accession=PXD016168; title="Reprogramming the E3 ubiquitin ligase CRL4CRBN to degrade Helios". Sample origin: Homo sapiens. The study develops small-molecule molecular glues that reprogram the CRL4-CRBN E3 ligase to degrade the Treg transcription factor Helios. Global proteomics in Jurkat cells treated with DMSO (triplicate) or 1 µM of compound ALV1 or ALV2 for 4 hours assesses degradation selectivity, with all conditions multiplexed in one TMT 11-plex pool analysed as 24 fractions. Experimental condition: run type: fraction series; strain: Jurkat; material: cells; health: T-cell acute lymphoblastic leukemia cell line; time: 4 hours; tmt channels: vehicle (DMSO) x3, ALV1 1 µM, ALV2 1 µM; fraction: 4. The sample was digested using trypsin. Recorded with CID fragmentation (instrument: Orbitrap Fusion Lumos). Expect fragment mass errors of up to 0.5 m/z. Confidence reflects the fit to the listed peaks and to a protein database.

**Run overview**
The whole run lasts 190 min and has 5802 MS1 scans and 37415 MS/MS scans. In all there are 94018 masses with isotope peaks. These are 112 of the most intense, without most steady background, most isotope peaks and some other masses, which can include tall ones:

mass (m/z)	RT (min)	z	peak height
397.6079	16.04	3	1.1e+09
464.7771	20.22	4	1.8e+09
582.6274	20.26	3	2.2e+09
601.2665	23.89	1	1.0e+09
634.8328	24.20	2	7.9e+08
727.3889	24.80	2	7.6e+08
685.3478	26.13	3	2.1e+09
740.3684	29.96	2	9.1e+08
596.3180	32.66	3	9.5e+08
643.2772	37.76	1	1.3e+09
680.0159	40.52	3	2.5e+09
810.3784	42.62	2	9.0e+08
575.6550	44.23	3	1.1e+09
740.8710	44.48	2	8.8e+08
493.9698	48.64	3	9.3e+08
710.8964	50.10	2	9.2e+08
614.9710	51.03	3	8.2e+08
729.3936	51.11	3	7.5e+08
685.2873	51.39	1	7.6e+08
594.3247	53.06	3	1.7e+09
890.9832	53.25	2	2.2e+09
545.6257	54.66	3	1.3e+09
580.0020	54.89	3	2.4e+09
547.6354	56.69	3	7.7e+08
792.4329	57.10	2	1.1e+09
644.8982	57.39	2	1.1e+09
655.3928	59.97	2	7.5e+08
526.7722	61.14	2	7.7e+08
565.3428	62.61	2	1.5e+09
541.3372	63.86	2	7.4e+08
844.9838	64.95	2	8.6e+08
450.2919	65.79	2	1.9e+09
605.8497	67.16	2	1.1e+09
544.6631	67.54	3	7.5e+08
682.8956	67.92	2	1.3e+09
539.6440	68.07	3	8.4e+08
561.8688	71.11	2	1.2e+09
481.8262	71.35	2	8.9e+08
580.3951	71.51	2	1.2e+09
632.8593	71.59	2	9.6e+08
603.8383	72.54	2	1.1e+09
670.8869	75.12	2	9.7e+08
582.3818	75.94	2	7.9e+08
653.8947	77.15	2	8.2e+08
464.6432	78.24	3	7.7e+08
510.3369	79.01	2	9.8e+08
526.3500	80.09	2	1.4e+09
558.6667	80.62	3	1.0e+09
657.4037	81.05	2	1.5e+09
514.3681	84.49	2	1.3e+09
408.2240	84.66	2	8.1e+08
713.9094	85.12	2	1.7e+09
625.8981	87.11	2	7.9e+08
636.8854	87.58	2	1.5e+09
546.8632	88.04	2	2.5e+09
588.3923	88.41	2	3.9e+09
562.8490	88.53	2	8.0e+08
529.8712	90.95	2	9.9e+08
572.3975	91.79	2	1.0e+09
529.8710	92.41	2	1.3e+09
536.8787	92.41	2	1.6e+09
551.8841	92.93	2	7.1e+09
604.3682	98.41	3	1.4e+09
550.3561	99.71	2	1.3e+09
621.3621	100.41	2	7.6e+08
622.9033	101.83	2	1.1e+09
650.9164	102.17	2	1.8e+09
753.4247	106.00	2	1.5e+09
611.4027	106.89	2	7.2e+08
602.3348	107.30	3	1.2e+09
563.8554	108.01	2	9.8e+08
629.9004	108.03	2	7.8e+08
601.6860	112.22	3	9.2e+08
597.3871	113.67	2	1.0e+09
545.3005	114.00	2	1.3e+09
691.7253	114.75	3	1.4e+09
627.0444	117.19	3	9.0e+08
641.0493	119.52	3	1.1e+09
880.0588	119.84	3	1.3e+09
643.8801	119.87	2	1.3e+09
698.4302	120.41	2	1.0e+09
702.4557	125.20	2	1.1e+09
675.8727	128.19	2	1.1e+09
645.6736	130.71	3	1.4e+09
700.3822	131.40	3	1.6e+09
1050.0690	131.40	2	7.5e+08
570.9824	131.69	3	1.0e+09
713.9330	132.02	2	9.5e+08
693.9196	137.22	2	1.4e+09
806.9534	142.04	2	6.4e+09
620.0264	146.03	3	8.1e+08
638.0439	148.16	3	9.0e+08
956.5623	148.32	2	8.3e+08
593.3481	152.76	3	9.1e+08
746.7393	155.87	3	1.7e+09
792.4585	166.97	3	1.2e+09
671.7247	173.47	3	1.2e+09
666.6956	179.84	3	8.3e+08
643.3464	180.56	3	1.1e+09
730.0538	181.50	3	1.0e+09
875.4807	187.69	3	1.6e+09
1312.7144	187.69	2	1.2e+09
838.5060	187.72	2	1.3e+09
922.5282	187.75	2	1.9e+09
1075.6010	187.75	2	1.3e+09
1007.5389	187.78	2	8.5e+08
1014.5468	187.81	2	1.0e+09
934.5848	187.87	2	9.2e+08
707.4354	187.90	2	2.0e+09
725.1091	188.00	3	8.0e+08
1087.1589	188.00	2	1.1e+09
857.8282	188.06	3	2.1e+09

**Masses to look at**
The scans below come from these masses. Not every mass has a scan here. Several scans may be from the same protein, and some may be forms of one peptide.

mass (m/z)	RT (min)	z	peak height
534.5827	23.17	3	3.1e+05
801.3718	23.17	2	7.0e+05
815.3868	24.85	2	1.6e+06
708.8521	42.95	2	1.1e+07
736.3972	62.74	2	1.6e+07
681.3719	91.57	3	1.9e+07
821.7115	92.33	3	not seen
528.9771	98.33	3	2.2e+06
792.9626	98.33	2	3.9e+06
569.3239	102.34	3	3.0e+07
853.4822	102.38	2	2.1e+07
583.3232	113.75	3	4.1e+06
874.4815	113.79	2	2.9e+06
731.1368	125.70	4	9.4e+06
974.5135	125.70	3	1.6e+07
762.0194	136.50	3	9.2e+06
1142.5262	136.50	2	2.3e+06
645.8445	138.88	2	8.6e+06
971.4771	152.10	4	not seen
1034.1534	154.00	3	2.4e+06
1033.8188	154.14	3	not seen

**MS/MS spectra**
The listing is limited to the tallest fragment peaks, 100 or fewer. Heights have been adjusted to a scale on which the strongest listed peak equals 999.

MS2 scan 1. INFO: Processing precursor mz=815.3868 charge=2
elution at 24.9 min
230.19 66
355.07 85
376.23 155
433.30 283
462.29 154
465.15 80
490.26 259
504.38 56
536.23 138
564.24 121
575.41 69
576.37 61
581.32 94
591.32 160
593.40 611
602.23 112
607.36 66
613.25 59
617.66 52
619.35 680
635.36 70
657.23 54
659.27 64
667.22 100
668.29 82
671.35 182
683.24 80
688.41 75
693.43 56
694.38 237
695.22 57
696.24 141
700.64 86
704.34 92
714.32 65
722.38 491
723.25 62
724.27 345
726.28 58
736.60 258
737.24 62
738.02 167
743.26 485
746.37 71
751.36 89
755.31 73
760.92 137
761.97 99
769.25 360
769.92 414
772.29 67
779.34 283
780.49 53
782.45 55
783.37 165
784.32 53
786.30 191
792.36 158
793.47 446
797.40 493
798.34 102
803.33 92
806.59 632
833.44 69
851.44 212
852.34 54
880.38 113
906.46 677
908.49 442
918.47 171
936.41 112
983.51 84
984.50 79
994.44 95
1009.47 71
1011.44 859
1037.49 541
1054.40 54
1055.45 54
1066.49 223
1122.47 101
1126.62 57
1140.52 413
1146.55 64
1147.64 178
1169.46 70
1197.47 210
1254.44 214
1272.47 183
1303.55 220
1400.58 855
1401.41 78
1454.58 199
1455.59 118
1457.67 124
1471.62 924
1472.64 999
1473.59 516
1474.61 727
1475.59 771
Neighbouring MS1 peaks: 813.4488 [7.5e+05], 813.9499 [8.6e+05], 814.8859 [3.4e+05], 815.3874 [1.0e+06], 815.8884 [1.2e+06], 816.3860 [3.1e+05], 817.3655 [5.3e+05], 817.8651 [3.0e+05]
Peak labels: 376.23 [y1 +K(tmt)], 433.30 [y2 +G], 593.40 [y3 +C(cam)], 722.38 [y4 +E], 851.44 [y5 +E], 1011.44 [y6 +C(cam)], 1140.52 [y7 +E], 1303.55 [y8 +Y], 490.26 [b2 +(tmt)-PY], 619.35 [b3 +E], 779.34 [b4 +C(cam)], 908.49 [b5 +E], 1037.49 [b6 +E], 1197.47 [b7 +C(cam)], 1254.44 [b8 +G], 575.41 [y3-H2O], 704.34 [y4-H2O], 833.44 [y5-H2O], 994.44 [y6-NH3], 1122.47 [y7-H2O], 462.29 [a2], 591.32 [a3], 751.36 [a4], 880.38 [a5], 1009.47 [a6], 1169.46 [a7], 806.59 [prec-H2O²⁺], 723.25 [y4 13C], 780.49 [b4 13C], 852.34 [y5 13C]
Shortlist:
* (tmt)-PYEC(cam)EEC(cam)GK(tmt) - 99%
Source protein: Zinc finger protein with KRAB and SCAN domains 4 (ZKSCAN4, Q969J2) (or a close relative)

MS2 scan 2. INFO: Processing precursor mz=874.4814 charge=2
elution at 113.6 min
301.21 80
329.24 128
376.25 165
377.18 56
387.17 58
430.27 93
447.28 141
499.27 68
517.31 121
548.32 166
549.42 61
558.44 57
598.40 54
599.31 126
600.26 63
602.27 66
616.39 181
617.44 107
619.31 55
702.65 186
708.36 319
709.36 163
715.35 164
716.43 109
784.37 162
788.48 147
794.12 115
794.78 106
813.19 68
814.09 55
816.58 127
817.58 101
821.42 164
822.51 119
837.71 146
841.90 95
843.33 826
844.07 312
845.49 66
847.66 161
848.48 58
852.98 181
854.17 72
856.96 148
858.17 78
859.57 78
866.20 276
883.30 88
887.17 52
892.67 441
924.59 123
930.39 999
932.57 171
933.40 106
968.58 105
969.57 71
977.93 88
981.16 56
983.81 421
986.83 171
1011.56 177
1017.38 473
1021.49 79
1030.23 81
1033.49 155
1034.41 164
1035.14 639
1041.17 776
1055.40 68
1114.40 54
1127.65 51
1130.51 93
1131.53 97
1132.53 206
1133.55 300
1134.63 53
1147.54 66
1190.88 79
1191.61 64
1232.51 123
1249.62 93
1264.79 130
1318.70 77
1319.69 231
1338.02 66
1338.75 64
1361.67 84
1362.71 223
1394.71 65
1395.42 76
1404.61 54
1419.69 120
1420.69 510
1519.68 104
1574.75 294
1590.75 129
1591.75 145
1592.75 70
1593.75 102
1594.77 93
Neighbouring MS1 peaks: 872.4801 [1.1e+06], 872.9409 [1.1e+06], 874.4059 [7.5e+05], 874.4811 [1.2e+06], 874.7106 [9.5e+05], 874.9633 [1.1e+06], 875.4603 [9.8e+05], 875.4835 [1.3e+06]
Peak labels: 387.17 [y3 +PDR], 932.57 [y8], 1033.49 [y9 +T], 1132.53 [y10 +V], 1318.70 [y12 +SV], 1419.69 [y13 +T], 329.24 [b1 +(tmt)-V], 430.27 [b2 +T], 517.31 [b3 +S], 616.39 [b4 +V], 715.35 [b5 +V], 816.58 [b6 +T], 1361.67 [b11], 1114.40 [y10-H2O], 499.27 [b3-H2O], 598.40 [b4-H2O], 301.21 [a1], 788.48 [a6], 845.49 [a7], 933.40 [y8 13C]
Shortlist:
* (tmt)-VTSVVTGFNNLPDR - 90%
Source protein: N-acetyllactosaminide beta-1,3-N-acetylglucosaminyltransferase 2 (B3GNT2, Q9NY97)

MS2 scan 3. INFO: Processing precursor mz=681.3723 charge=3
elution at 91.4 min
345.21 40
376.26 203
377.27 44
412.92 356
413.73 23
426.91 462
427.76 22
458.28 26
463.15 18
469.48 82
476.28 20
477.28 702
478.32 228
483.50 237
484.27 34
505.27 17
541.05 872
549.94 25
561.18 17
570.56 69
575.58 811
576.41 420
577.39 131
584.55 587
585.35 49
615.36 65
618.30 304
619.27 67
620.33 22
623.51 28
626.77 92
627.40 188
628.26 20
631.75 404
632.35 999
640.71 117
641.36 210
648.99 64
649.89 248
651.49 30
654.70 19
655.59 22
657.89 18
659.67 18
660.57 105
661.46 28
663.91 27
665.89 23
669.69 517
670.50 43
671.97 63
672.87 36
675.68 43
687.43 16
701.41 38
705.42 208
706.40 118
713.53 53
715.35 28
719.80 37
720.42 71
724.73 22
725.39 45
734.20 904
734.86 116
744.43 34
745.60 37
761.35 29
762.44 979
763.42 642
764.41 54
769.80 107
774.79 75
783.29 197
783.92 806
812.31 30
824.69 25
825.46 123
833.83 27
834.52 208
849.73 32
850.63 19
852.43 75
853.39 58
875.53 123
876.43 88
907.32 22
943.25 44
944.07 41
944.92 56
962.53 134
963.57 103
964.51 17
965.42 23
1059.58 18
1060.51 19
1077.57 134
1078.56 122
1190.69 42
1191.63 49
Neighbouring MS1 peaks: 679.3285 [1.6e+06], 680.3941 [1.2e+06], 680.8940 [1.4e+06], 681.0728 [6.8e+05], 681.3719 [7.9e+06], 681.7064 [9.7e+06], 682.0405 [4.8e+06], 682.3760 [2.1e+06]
Peak labels: 376.26 [y1 +K(tmt)], 477.28 [y2 +T], 576.41 [y3 +V], 705.42 [y4 +E], 762.44 [y5 +G], 875.53 [y6 +I], 962.53 [y7 +S], 1077.57 [y8 +D], 1190.69 [y9 +L], 345.21 [b1 +(tmt)-D], 458.28 [b2 +L], 618.30 [b3 +C(cam)], 715.35 [b4 +P], 852.43 [b5 +H], 426.91 [b5²⁺], 965.42 [b6 +L], 483.50 [b6²⁺], 541.05 [b7²⁺ +D], 584.55 [b8²⁺ +S], 640.71 [b9²⁺ +I], 669.69 [b10²⁺ +G], 734.20 [b11²⁺ +E], 783.29 [b12²⁺ +V], 744.43 [y5-H2O], 660.57 [b10-H2O²⁺], 377.27 [y1 13C], 478.32 [y2 13C], 577.39 [y3 13C], 619.27 [b3 13C], 706.40 [y4 13C], 876.43 [y6 13C], 963.57 [y7 13C]
Shortlist:
* (tmt)-DLC(cam)PHLDSIGEVTK(tmt) - 99%
Source protein: Ubiquitin carboxyl-terminal hydrolase 20 (USP20, Q9Y2K6)

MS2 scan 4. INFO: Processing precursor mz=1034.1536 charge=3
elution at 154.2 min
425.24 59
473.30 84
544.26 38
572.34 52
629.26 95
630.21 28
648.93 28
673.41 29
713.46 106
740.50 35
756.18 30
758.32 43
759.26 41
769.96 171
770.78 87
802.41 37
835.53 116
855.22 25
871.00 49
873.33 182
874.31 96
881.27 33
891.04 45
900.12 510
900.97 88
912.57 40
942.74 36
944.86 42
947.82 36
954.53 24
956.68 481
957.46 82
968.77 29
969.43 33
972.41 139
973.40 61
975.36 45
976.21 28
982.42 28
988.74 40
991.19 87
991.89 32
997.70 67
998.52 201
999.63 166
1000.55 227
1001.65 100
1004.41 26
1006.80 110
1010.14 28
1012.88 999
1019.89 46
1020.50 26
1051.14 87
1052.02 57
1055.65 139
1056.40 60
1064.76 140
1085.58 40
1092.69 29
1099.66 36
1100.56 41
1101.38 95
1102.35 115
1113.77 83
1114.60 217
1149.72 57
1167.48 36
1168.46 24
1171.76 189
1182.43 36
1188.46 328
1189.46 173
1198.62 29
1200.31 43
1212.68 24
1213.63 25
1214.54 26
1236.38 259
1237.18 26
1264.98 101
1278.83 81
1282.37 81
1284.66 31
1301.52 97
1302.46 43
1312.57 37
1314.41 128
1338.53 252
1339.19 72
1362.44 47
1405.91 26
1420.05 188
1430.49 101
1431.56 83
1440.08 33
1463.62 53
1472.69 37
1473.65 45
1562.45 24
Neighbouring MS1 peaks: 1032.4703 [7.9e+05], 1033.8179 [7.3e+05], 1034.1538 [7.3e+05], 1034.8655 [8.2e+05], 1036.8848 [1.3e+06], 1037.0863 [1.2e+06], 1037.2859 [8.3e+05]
Peak labels: 425.24 [y3 +YSR], 572.34 [y4 +F], 629.26 [y5 +G], 758.32 [y6 +E], 873.33 [y7 +D], 972.41 [y8 +V], 1101.38 [y9 +E], 1188.46 [y10 +S], 1301.52 [y11 +I], 1430.49 [y12 +E], 982.42 [b7], 1167.48 [b9 +GQ], 713.46 [b11²⁺ +EE], 769.96 [b12²⁺ +L], 835.53 [b13²⁺ +M], 900.12 [b14²⁺ +E], 956.68 [b15²⁺ +I], 1064.76 [b17²⁺ +SE], 1171.76 [b19²⁺ +VD], 1236.38 [b20²⁺ +E], 1264.98 [b21²⁺ +G], 1420.05 [b23²⁺ +FY], 991.19 [b16-H2O²⁺], 1055.65 [b17-H2O²⁺], 1338.53 [y23²⁺ or b22²⁺], 630.21 [y5 13C], 874.31 [y7 13C], 973.40 [y8 13C], 1168.46 [b9 13C], 1189.46 [y10 13C], 1302.46 [y11 13C], 1431.56 [y12 13C]
Shortlist:
* (tmt)-HGNTELTGQEELMEISEVDEGFYSR picked at isotope +1 - 98%
Source protein: Hyccin (HYCC1, Q9BYI3)

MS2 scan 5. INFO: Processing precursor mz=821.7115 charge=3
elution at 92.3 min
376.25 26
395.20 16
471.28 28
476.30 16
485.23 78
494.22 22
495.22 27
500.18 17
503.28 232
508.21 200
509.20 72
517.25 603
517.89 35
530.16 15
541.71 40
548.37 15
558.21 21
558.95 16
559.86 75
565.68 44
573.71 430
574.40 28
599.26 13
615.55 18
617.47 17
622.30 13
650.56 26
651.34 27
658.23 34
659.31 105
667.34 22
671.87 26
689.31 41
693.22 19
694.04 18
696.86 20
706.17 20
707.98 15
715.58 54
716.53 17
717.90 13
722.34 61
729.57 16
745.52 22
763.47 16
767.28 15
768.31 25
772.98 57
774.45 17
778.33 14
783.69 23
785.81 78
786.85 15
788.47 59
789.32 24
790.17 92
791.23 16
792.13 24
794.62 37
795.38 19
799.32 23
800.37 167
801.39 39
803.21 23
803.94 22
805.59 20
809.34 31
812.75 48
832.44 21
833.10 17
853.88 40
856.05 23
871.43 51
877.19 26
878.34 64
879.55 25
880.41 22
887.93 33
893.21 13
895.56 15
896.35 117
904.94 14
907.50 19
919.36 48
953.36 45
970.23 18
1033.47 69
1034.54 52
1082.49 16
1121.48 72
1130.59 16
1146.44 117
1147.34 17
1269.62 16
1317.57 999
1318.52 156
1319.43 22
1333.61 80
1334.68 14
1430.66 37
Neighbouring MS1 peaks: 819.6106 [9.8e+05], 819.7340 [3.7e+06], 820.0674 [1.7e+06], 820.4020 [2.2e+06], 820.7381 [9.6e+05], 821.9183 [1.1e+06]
Peak labels: 558.21 [y4], 689.31 [y5 +M], 788.47 [y6 +V], 919.36 [y7 +M], 1121.48 [y9 +SD], 1317.57 [y11 +PV], 659.31 [y11²⁺], 1430.66 [y12 +I], 871.43 [y15²⁺ +SSH], 722.34 [b4], 809.34 [b5 +S], 896.35 [b6 +S], 1033.47 [b7 +H], 517.25 [b7²⁺], 1146.44 [b8 +I], 573.71 [b8²⁺], 671.87 [b10²⁺ +PV], 772.98 [b12²⁺ +SD], 887.93 [b14²⁺ +MV], 878.34 [b6-H2O], 508.21 [b7-H2O²⁺], 789.32 [y6 13C], 1147.34 [b8 13C], 1318.52 [y11 13C]
Shortlist:
* (tmt)-EM(ox)TDSSHIPVSDMVMYGYR - 99%
Source protein: Bifunctional polynucleotide phosphatase/kinase (PNKP, Q96T60)

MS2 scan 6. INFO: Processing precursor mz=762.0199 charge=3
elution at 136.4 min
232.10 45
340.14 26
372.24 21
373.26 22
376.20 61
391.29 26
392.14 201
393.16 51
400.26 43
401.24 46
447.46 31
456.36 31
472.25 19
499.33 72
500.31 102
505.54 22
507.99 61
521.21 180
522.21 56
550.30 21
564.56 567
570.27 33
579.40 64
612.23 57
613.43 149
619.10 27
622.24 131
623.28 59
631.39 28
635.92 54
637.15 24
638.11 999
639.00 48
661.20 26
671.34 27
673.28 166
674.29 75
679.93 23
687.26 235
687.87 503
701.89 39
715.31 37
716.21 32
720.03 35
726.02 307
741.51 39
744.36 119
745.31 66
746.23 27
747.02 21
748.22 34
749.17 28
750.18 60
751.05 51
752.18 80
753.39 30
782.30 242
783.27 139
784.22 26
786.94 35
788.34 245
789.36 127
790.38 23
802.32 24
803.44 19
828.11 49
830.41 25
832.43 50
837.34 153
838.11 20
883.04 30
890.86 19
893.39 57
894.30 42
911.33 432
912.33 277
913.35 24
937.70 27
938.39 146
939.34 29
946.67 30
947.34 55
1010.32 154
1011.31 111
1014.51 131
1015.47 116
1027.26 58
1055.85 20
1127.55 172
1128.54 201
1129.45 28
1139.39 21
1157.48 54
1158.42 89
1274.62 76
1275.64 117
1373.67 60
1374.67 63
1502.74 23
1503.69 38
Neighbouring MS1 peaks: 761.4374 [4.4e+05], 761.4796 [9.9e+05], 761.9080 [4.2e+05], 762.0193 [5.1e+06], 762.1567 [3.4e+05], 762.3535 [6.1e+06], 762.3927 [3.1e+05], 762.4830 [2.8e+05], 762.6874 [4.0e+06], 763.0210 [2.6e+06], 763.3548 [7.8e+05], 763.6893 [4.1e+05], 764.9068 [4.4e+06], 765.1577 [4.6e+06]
Peak labels: 232.10 [y2 +GR], 392.14 [y3 +C(cam)], 521.21 [y4 +E], 622.24 [y5 +T], 782.30 [y6 +C(cam)], 911.33 [y7 +E], 1010.32 [y8 +V], 1157.48 [y9 +F], 579.40 [y9²⁺], 635.92 [y10²⁺ +L], 673.28 [b4], 788.34 [b5 +D], 1014.51 [b7 +PE], 1127.55 [b8 +L], 564.56 [b8²⁺], 1274.62 [b9 +F], 638.11 [b9²⁺], 1373.67 [b10 +V], 687.26 [b10²⁺], 1502.74 [b11 +E], 893.39 [y7-H2O], 938.39 [b14-H2O²⁺ or b14-NH3²⁺], 393.16 [y3 13C], 522.21 [y4 13C], 623.28 [y5 13C], 674.29 [b4 13C], 783.27 [y6 13C], 789.36 [b5 13C], 912.33 [y7 13C], 1011.31 [y8 13C], 1374.67 [b10 13C]
Shortlist:
* (tmt)-NDTLDPELFVEC(cam)TEC(cam)GR - 99%
Source protein: Histone acetyltransferase p300 (EP300, Q09472)

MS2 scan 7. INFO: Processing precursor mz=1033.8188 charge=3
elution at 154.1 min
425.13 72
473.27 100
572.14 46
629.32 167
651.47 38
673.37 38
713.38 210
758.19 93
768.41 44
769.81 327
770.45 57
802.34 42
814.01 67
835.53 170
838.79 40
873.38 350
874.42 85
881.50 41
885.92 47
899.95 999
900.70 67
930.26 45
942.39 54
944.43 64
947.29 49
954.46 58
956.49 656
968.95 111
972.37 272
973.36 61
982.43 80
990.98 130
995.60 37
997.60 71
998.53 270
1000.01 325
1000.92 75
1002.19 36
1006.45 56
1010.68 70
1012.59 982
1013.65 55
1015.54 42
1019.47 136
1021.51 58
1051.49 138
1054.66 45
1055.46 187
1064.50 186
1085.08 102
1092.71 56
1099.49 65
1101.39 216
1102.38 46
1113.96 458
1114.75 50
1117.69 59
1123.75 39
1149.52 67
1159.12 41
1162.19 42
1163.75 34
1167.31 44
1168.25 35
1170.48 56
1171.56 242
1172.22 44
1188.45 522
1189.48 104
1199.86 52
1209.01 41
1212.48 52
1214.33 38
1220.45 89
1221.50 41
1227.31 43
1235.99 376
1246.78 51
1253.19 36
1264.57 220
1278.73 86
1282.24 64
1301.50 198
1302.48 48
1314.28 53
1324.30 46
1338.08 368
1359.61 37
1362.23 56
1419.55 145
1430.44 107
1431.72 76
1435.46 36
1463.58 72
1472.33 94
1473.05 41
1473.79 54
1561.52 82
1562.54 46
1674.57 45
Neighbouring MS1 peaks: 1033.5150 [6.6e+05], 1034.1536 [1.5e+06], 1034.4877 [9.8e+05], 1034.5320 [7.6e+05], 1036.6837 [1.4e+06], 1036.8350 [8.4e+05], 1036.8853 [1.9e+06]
Peak labels: 425.13 [y3 +YSR], 572.14 [y4 +F], 629.32 [y5 +G], 758.19 [y6 +E], 873.38 [y7 +D], 972.37 [y8 +V], 1101.39 [y9 +E], 1188.45 [y10 +S], 1301.50 [y11 +I], 1430.44 [y12 +E], 1561.52 [y13 +M], 768.41 [b5], 881.50 [b6 +L], 982.43 [b7 +T], 713.38 [b11²⁺], 769.81 [b12²⁺ +L], 835.53 [b13²⁺ +M], 899.95 [b14²⁺ +E], 956.49 [b15²⁺ +I], 1000.01 [b16²⁺ +S], 1064.50 [b17²⁺ +E], 1113.96 [b18²⁺ +V], 1171.56 [b19²⁺ +D], 1235.99 [b20²⁺ +E], 1264.57 [b21²⁺ +G], 1338.08 [b22²⁺ +F], 1419.55 [b23²⁺ +Y], 1170.48 [y10-H2O], 1021.51 [b8-H2O], 1149.52 [b9-H2O], 990.98 [b16-H2O²⁺], 1055.46 [b17-H2O²⁺], 874.42 [y7 13C], 973.36 [y8 13C], 1102.38 [y9 13C], 1189.48 [y10 13C], 1302.48 [y11 13C], 1562.54 [y13 13C]
Shortlist:
* (tmt)-HGNTELTGQEELMEISEVDEGFYSR - 99%
Source protein: Hyccin (HYCC1, Q9BYI3)

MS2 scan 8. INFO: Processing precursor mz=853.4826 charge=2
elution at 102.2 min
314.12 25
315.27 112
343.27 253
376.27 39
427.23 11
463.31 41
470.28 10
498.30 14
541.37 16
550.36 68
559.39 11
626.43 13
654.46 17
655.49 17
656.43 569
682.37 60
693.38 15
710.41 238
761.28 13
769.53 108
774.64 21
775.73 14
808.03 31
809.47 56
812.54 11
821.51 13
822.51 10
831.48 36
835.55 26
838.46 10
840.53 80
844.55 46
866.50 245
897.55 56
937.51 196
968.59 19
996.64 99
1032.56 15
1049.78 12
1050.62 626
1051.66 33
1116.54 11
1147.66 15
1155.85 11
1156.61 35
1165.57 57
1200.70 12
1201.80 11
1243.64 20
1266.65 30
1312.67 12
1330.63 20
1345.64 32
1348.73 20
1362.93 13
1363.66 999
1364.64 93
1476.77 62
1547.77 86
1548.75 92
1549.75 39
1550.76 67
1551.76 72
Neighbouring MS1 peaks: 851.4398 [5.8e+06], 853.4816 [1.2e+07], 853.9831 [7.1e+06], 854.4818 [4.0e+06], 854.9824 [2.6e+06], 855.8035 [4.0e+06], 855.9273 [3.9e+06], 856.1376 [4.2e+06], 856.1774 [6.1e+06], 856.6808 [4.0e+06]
Peak labels: 376.27 [y1 +K(tmt)], 463.31 [y2 +S], 550.36 [y3 +S], 710.41 [y4 +C(cam)], 809.47 [y5 +V], 866.50 [y6 +G], 937.51 [y7 +A], 1050.62 [y8 +L], 1165.57 [y9 +D], 1266.65 [y10 +T], 1363.66 [y11 +P], 682.37 [y11²⁺], 343.27 [b1 +(tmt)-L], 656.43 [b4 +PTD], 769.53 [b5 +L], 840.53 [b6 +A], 897.55 [b7 +G], 996.64 [b8 +V], 1156.61 [b9 +C(cam)], 1243.64 [b10 +S], 1345.64 [y11-H2O], 315.27 [a1], 844.55 [prec-H2O²⁺], 1051.66 [y8 13C], 1364.64 [y11 13C]
Shortlist:
* (tmt)-LPTDLAGVC(cam)SSK(tmt) - 99%
Source protein: Centriolar coiled-coil protein of 110 kDa (CCP110, O43303)

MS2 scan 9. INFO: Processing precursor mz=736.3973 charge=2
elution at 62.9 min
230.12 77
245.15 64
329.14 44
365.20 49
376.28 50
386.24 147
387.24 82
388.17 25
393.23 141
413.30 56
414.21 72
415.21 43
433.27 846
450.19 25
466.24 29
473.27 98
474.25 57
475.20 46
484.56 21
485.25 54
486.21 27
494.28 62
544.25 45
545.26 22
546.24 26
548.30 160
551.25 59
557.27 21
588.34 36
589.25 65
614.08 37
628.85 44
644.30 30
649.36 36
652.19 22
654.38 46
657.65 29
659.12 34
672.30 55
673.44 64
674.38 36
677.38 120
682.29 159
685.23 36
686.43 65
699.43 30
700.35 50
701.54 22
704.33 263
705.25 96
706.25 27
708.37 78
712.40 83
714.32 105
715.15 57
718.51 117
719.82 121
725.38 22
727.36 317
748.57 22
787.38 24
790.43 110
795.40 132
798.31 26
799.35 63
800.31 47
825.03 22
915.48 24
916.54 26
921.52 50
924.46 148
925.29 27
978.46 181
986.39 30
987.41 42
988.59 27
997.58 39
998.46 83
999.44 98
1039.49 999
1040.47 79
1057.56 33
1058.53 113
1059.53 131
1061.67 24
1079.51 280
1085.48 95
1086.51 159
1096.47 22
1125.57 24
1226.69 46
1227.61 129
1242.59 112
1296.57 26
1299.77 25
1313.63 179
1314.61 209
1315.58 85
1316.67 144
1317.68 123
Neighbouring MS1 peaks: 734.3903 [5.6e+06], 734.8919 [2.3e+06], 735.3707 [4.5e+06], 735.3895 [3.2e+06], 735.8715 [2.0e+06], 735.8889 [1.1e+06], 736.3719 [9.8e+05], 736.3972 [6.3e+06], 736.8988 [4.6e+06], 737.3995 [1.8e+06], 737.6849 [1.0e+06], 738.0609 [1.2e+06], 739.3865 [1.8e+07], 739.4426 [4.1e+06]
Peak labels: 376.28 [y1 +K(tmt)], 433.27 [y2 +G], 548.30 [y3 +D], 677.38 [y4 +E], 790.43 [y5 +L], 921.52 [y6 +M], 978.46 [y7 +G], 1079.51 [y8 +T], 393.23 [b1 +(tmt)-Y], 494.28 [b2 +T], 551.25 [b3 +G], 682.29 [b4 +M], 795.40 [b5 +L], 924.46 [b6 +E], 1039.49 [b7 +D], 1096.47 [b8 +G], 365.20 [a1], 466.24 [a2], 727.36 [prec-H2O²⁺], 925.29 [b6 13C], 1040.47 [b7 13C]
Shortlist:
* (tmt)-YTGMLEDGK(tmt) - 99%
Source protein: Peptidyl-prolyl cis-trans isomerase FKBP1A (FKBP1A, P62942) (or a close relative)

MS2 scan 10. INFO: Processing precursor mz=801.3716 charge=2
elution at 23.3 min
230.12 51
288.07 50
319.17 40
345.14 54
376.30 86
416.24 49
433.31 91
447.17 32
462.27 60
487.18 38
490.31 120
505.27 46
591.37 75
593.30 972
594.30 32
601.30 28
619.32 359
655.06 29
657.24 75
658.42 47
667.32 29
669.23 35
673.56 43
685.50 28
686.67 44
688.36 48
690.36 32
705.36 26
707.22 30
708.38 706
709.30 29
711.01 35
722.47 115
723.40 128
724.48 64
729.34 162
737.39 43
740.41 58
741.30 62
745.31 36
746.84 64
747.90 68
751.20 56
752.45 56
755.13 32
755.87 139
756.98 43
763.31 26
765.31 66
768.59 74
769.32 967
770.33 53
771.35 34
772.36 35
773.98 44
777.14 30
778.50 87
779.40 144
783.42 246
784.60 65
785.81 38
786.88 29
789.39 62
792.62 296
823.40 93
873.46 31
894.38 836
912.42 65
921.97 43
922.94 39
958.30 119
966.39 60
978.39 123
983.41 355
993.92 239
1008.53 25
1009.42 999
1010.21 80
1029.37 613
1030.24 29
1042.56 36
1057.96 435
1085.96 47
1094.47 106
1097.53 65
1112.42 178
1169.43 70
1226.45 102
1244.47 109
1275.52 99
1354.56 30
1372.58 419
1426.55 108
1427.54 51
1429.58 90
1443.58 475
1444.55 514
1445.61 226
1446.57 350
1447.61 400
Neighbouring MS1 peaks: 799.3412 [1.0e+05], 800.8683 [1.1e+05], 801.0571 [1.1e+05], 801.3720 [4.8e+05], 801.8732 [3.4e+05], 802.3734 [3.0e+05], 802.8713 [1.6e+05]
Peak labels: 376.30 [y1 +K(tmt)], 433.31 [y2 +G], 593.30 [y3 +C(cam)], 708.38 [y4 +D], 823.40 [y5 +D], 983.41 [y6 +C(cam)], 1112.42 [y7 +E], 1275.52 [y8 +Y], 490.31 [b2 +(tmt)-PY], 619.32 [b3 +E], 779.40 [b4 +C(cam)], 894.38 [b5 +D], 1009.42 [b6 +D], 1169.43 [b7 +C(cam)], 1226.45 [b8 +G], 416.24 [y2-NH3], 690.36 [y4-H2O], 966.39 [y6-NH3], 1094.47 [y7-H2O], 601.30 [b3-H2O], 462.27 [a2], 591.37 [a3], 792.62 [prec-H2O²⁺], 594.30 [y3 13C], 709.30 [y4 13C]
Shortlist:
* (tmt)-PYEC(cam)DDC(cam)GK(tmt) - 99%
Source protein: Zinc finger protein with KRAB and SCAN domains 4 (ZKSCAN4, Q969J2) (or a close relative)

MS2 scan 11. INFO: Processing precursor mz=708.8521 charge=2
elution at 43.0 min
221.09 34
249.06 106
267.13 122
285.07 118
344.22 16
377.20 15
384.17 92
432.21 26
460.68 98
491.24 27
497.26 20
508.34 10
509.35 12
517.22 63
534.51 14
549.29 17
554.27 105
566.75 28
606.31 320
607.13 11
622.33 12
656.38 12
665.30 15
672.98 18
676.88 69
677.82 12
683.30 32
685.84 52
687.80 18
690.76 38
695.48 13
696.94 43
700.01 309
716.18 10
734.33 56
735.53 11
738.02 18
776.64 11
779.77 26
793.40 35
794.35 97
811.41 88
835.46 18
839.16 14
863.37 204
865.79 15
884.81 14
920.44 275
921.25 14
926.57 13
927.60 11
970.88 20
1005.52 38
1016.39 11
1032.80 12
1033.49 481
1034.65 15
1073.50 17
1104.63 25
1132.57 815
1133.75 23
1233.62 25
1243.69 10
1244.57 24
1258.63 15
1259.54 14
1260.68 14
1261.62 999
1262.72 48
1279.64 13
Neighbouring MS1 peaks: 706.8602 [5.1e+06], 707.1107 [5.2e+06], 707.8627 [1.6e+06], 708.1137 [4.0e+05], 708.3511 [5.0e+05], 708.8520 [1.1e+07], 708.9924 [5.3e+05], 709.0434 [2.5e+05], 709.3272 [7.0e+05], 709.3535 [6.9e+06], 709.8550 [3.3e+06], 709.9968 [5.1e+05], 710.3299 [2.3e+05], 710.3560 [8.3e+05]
Peak labels: 285.07 [y2 +EH], 384.17 [y3 +V], 554.27 [y5 +GL], 683.30 [y6 +E], 811.41 [y7 +Q], 491.24 [b2 +(tmt)-NF], 606.31 [b3 +D], 734.33 [b4 +Q], 863.37 [b5 +E], 920.44 [b6 +G], 1033.49 [b7 +L], 1132.57 [b8 +V], 1261.62 [b9 +E], 267.13 [y2-H2O], 793.40 [y7-H2O], 794.35 [y7-NH3], 1244.57 [b9-NH3], 1005.52 [a7], 1104.63 [a8], 1233.62 [a9], 700.01 [prec-H2O²⁺], 607.13 [b3 13C], 735.53 [b4 13C], 921.25 [b6 13C], 1034.65 [b7 13C], 1133.75 [b8 13C], 1262.72 [b9 13C]
Shortlist:
* (tmt)-NFDQEGLVEH - 99%
Source protein: E3 ubiquitin-protein ligase RNF114 (RNF114, Q9Y508)

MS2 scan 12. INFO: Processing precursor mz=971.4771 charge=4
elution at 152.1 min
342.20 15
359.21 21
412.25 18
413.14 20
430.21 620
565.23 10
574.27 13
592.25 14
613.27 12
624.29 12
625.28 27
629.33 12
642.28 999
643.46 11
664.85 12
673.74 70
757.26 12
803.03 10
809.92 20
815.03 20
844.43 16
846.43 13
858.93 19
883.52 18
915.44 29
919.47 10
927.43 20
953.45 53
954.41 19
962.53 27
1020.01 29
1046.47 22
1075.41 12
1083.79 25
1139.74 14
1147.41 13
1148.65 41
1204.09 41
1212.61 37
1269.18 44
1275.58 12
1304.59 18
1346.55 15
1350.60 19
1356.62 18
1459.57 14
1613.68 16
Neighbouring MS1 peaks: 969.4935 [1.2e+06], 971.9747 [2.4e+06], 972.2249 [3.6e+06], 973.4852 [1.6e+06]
Peak labels: 962.53 [y19²⁺], 642.28 [y19³⁺], 1020.01 [y20²⁺ +D], 1148.65 [y22²⁺ +EQ], 1212.61 [y23²⁺ +Q], 1269.18 [y24²⁺ +L], 915.44 [b6], 1046.47 [b7 +M], 673.74 [b10²⁺ +TQA], 953.45 [y19-H2O²⁺]
Shortlist:
* (tmt)-QEELDAMTQALQEQDSAFGAVHAQM(ox)HAAVGQLGR - 90%
Source protein: Protein PML (PML, P29590)

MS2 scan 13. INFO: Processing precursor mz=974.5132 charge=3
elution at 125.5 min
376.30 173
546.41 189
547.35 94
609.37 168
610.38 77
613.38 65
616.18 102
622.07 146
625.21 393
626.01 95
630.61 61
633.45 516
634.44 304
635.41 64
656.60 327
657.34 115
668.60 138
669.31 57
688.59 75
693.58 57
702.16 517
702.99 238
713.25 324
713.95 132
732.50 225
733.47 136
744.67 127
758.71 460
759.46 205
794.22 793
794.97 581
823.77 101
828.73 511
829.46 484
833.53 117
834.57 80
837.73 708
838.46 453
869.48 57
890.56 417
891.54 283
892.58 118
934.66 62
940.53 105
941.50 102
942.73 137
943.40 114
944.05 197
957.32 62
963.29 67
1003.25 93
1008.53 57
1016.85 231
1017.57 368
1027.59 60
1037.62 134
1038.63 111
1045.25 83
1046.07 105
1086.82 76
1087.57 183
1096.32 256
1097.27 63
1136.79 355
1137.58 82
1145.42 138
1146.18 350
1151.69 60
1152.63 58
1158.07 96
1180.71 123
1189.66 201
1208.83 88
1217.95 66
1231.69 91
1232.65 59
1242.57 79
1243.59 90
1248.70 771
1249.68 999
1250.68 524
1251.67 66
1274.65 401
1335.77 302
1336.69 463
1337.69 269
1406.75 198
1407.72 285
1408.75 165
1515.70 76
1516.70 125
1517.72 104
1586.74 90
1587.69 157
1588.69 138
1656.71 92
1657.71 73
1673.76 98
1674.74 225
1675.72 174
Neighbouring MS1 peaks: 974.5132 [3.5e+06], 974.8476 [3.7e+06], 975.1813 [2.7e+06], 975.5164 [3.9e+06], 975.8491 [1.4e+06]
Peak labels: 376.30 [y1 +K(tmt)], 546.41 [y3 +GL], 633.45 [y4 +S], 732.50 [y5 +V], 833.53 [y6 +T], 890.56 [y7 +G], 1037.62 [y8 +F], 1151.69 [y9 +N], 1248.70 [y10 +P], 625.21 [y10²⁺], 1335.77 [y11 +S], 668.60 [y11²⁺], 1406.75 [y12 +A], 609.37 [b3 +(tmt)-LHE], 869.48 [b5 +PY], 940.53 [b6 +A], 1027.59 [b7 +S], 1242.57 [b9 +SQ], 622.07 [b9²⁺], 702.16 [b10²⁺ +C(cam)], 1515.70 [b11 +I], 758.71 [b11²⁺], 1586.74 [b12 +A], 794.22 [b12²⁺], 1673.76 [b13 +S], 837.73 [b13²⁺], 943.40 [b15²⁺ +PN], 1016.85 [b16²⁺ +F], 1045.25 [b17²⁺ +G], 1145.42 [b19²⁺ +TV], 1231.69 [y10-NH3], 610.38 [b3 13C], 733.47 [y5 13C], 834.57 [y6 13C], 891.54 [y7 13C], 1038.63 [y8 13C], 1232.65 [y10-NH3 13C]
Shortlist:
* (tmt)-LHEPYASSQC(cam)IASPNFGTVSGLK(tmt) - 99%
Source protein: Centriolar coiled-coil protein of 110 kDa (CCP110, O43303)

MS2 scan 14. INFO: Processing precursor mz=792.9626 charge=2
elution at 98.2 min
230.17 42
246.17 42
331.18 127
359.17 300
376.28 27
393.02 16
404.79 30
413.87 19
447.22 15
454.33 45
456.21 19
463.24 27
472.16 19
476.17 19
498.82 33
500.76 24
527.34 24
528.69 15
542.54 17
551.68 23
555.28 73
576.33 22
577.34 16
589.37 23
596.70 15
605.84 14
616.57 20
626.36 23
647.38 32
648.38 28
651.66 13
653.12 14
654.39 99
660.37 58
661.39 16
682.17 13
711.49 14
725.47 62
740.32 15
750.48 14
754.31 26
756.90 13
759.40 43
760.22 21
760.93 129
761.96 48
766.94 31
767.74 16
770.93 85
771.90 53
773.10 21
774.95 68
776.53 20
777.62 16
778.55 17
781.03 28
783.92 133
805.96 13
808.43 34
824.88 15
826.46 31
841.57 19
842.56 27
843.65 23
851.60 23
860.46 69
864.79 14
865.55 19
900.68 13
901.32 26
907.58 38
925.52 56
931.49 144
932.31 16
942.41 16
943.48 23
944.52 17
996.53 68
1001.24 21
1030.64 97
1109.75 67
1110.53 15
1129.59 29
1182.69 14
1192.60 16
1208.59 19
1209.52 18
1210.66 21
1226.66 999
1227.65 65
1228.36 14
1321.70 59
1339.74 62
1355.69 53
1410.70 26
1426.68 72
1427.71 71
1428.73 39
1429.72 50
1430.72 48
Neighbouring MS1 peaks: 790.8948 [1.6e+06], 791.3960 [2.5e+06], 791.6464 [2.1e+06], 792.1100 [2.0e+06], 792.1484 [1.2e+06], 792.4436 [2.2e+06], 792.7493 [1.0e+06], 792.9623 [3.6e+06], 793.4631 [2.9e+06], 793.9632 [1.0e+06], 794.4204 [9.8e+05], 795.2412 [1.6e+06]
Peak labels: 246.17 [y2 +AR], 589.37 [y5 +LTE], 660.37 [y6 +A], 759.40 [y7 +V], 860.46 [y8 +T], 931.49 [y9 +A], 1030.64 [y10 +V], 1129.59 [y11 +V], 1226.66 [y12 +P], 359.17 [b1 +(tmt)-E], 555.28 [b3 +PV], 654.39 [b4 +V], 725.47 [b5 +A], 826.46 [b6 +T], 925.52 [b7 +V], 996.53 [b8 +A], 1109.75 [b9 +L], 1210.66 [b10 +T], 1339.74 [b11 +E], 1410.70 [b12 +A], 808.43 [b6-H2O], 907.58 [b7-H2O], 1321.70 [b11-H2O], 331.18 [a1], 527.34 [a3], 626.36 [a4], 783.92 [prec-H2O²⁺], 661.39 [y6 13C], 760.22 [y7 13C], 932.31 [y9 13C], 1227.65 [y12 13C]
Shortlist:
* (tmt)-EPVVATVALTEAR - 99%
Source protein: Ubiquitin carboxyl-terminal hydrolase 20 (USP20, Q9Y2K6)

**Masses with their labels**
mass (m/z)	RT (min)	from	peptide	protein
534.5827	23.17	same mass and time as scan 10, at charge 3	(tmt)-PYEC(cam)DDC(cam)GK(tmt)	ZKSCAN4 (or a close relative)
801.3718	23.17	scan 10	(tmt)-PYEC(cam)DDC(cam)GK(tmt)	ZKSCAN4 (or a close relative)
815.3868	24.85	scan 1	(tmt)-PYEC(cam)EEC(cam)GK(tmt)	ZKSCAN4 (or a close relative)
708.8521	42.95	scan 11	(tmt)-NFDQEGLVEH	RNF114
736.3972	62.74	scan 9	(tmt)-YTGMLEDGK(tmt)	FKBP1A (or a close relative)
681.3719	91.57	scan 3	(tmt)-DLC(cam)PHLDSIGEVTK(tmt)	USP20
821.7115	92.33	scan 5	(tmt)-EM(ox)TDSSHIPVSDMVMYGYR	PNKP
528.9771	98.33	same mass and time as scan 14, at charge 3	(tmt)-EPVVATVALTEAR	USP20
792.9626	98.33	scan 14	(tmt)-EPVVATVALTEAR	USP20
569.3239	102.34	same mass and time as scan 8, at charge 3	(tmt)-LPTDLAGVC(cam)SSK(tmt)	CCP110
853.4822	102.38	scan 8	(tmt)-LPTDLAGVC(cam)SSK(tmt)	CCP110
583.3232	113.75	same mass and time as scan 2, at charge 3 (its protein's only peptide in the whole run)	(tmt)-VTSVVTGFNNLPDR	B3GNT2 (rests on one peptide)
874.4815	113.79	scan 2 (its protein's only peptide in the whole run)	(tmt)-VTSVVTGFNNLPDR	B3GNT2 (rests on one peptide)
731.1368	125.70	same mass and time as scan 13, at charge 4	(tmt)-LHEPYASSQC(cam)IASPNFGTVSGLK(tmt)	CCP110
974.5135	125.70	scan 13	(tmt)-LHEPYASSQC(cam)IASPNFGTVSGLK(tmt)	CCP110
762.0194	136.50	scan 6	(tmt)-NDTLDPELFVEC(cam)TEC(cam)GR	EP300
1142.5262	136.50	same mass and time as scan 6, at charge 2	(tmt)-NDTLDPELFVEC(cam)TEC(cam)GR	EP300
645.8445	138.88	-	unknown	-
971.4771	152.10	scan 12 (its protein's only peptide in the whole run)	(tmt)-QEELDAMTQALQEQDSAFGAVHAQM(ox)HAAVGQLGR	PML (rests on one peptide)
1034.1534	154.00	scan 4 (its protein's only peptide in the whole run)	(tmt)-HGNTELTGQEELMEISEVDEGFYSR picked at isotope +1	HYCC1 (rests on one peptide)
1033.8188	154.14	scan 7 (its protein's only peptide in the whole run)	(tmt)-HGNTELTGQEELMEISEVDEGFYSR	HYCC1 (rests on one peptide)

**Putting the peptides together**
- Scans 1 and 10: 2 peptides of Zinc finger protein with KRAB and SCAN domains 4 (ZKSCAN4, Q969J2). These scans cover residues 375-383 and 403-411 of its 545 residues. Each could also come from a close relative.
- Scans 3 and 14: 2 peptides of Ubiquitin carboxyl-terminal hydrolase 20 (USP20, Q9Y2K6). These scans cover residues 6-19 and 249-261 of its 914 residues.
- Scans 8 and 13: 2 peptides of Centriolar coiled-coil protein of 110 kDa (CCP110, O43303). These scans cover residues 428-439 and 504-526 of its 1012 residues.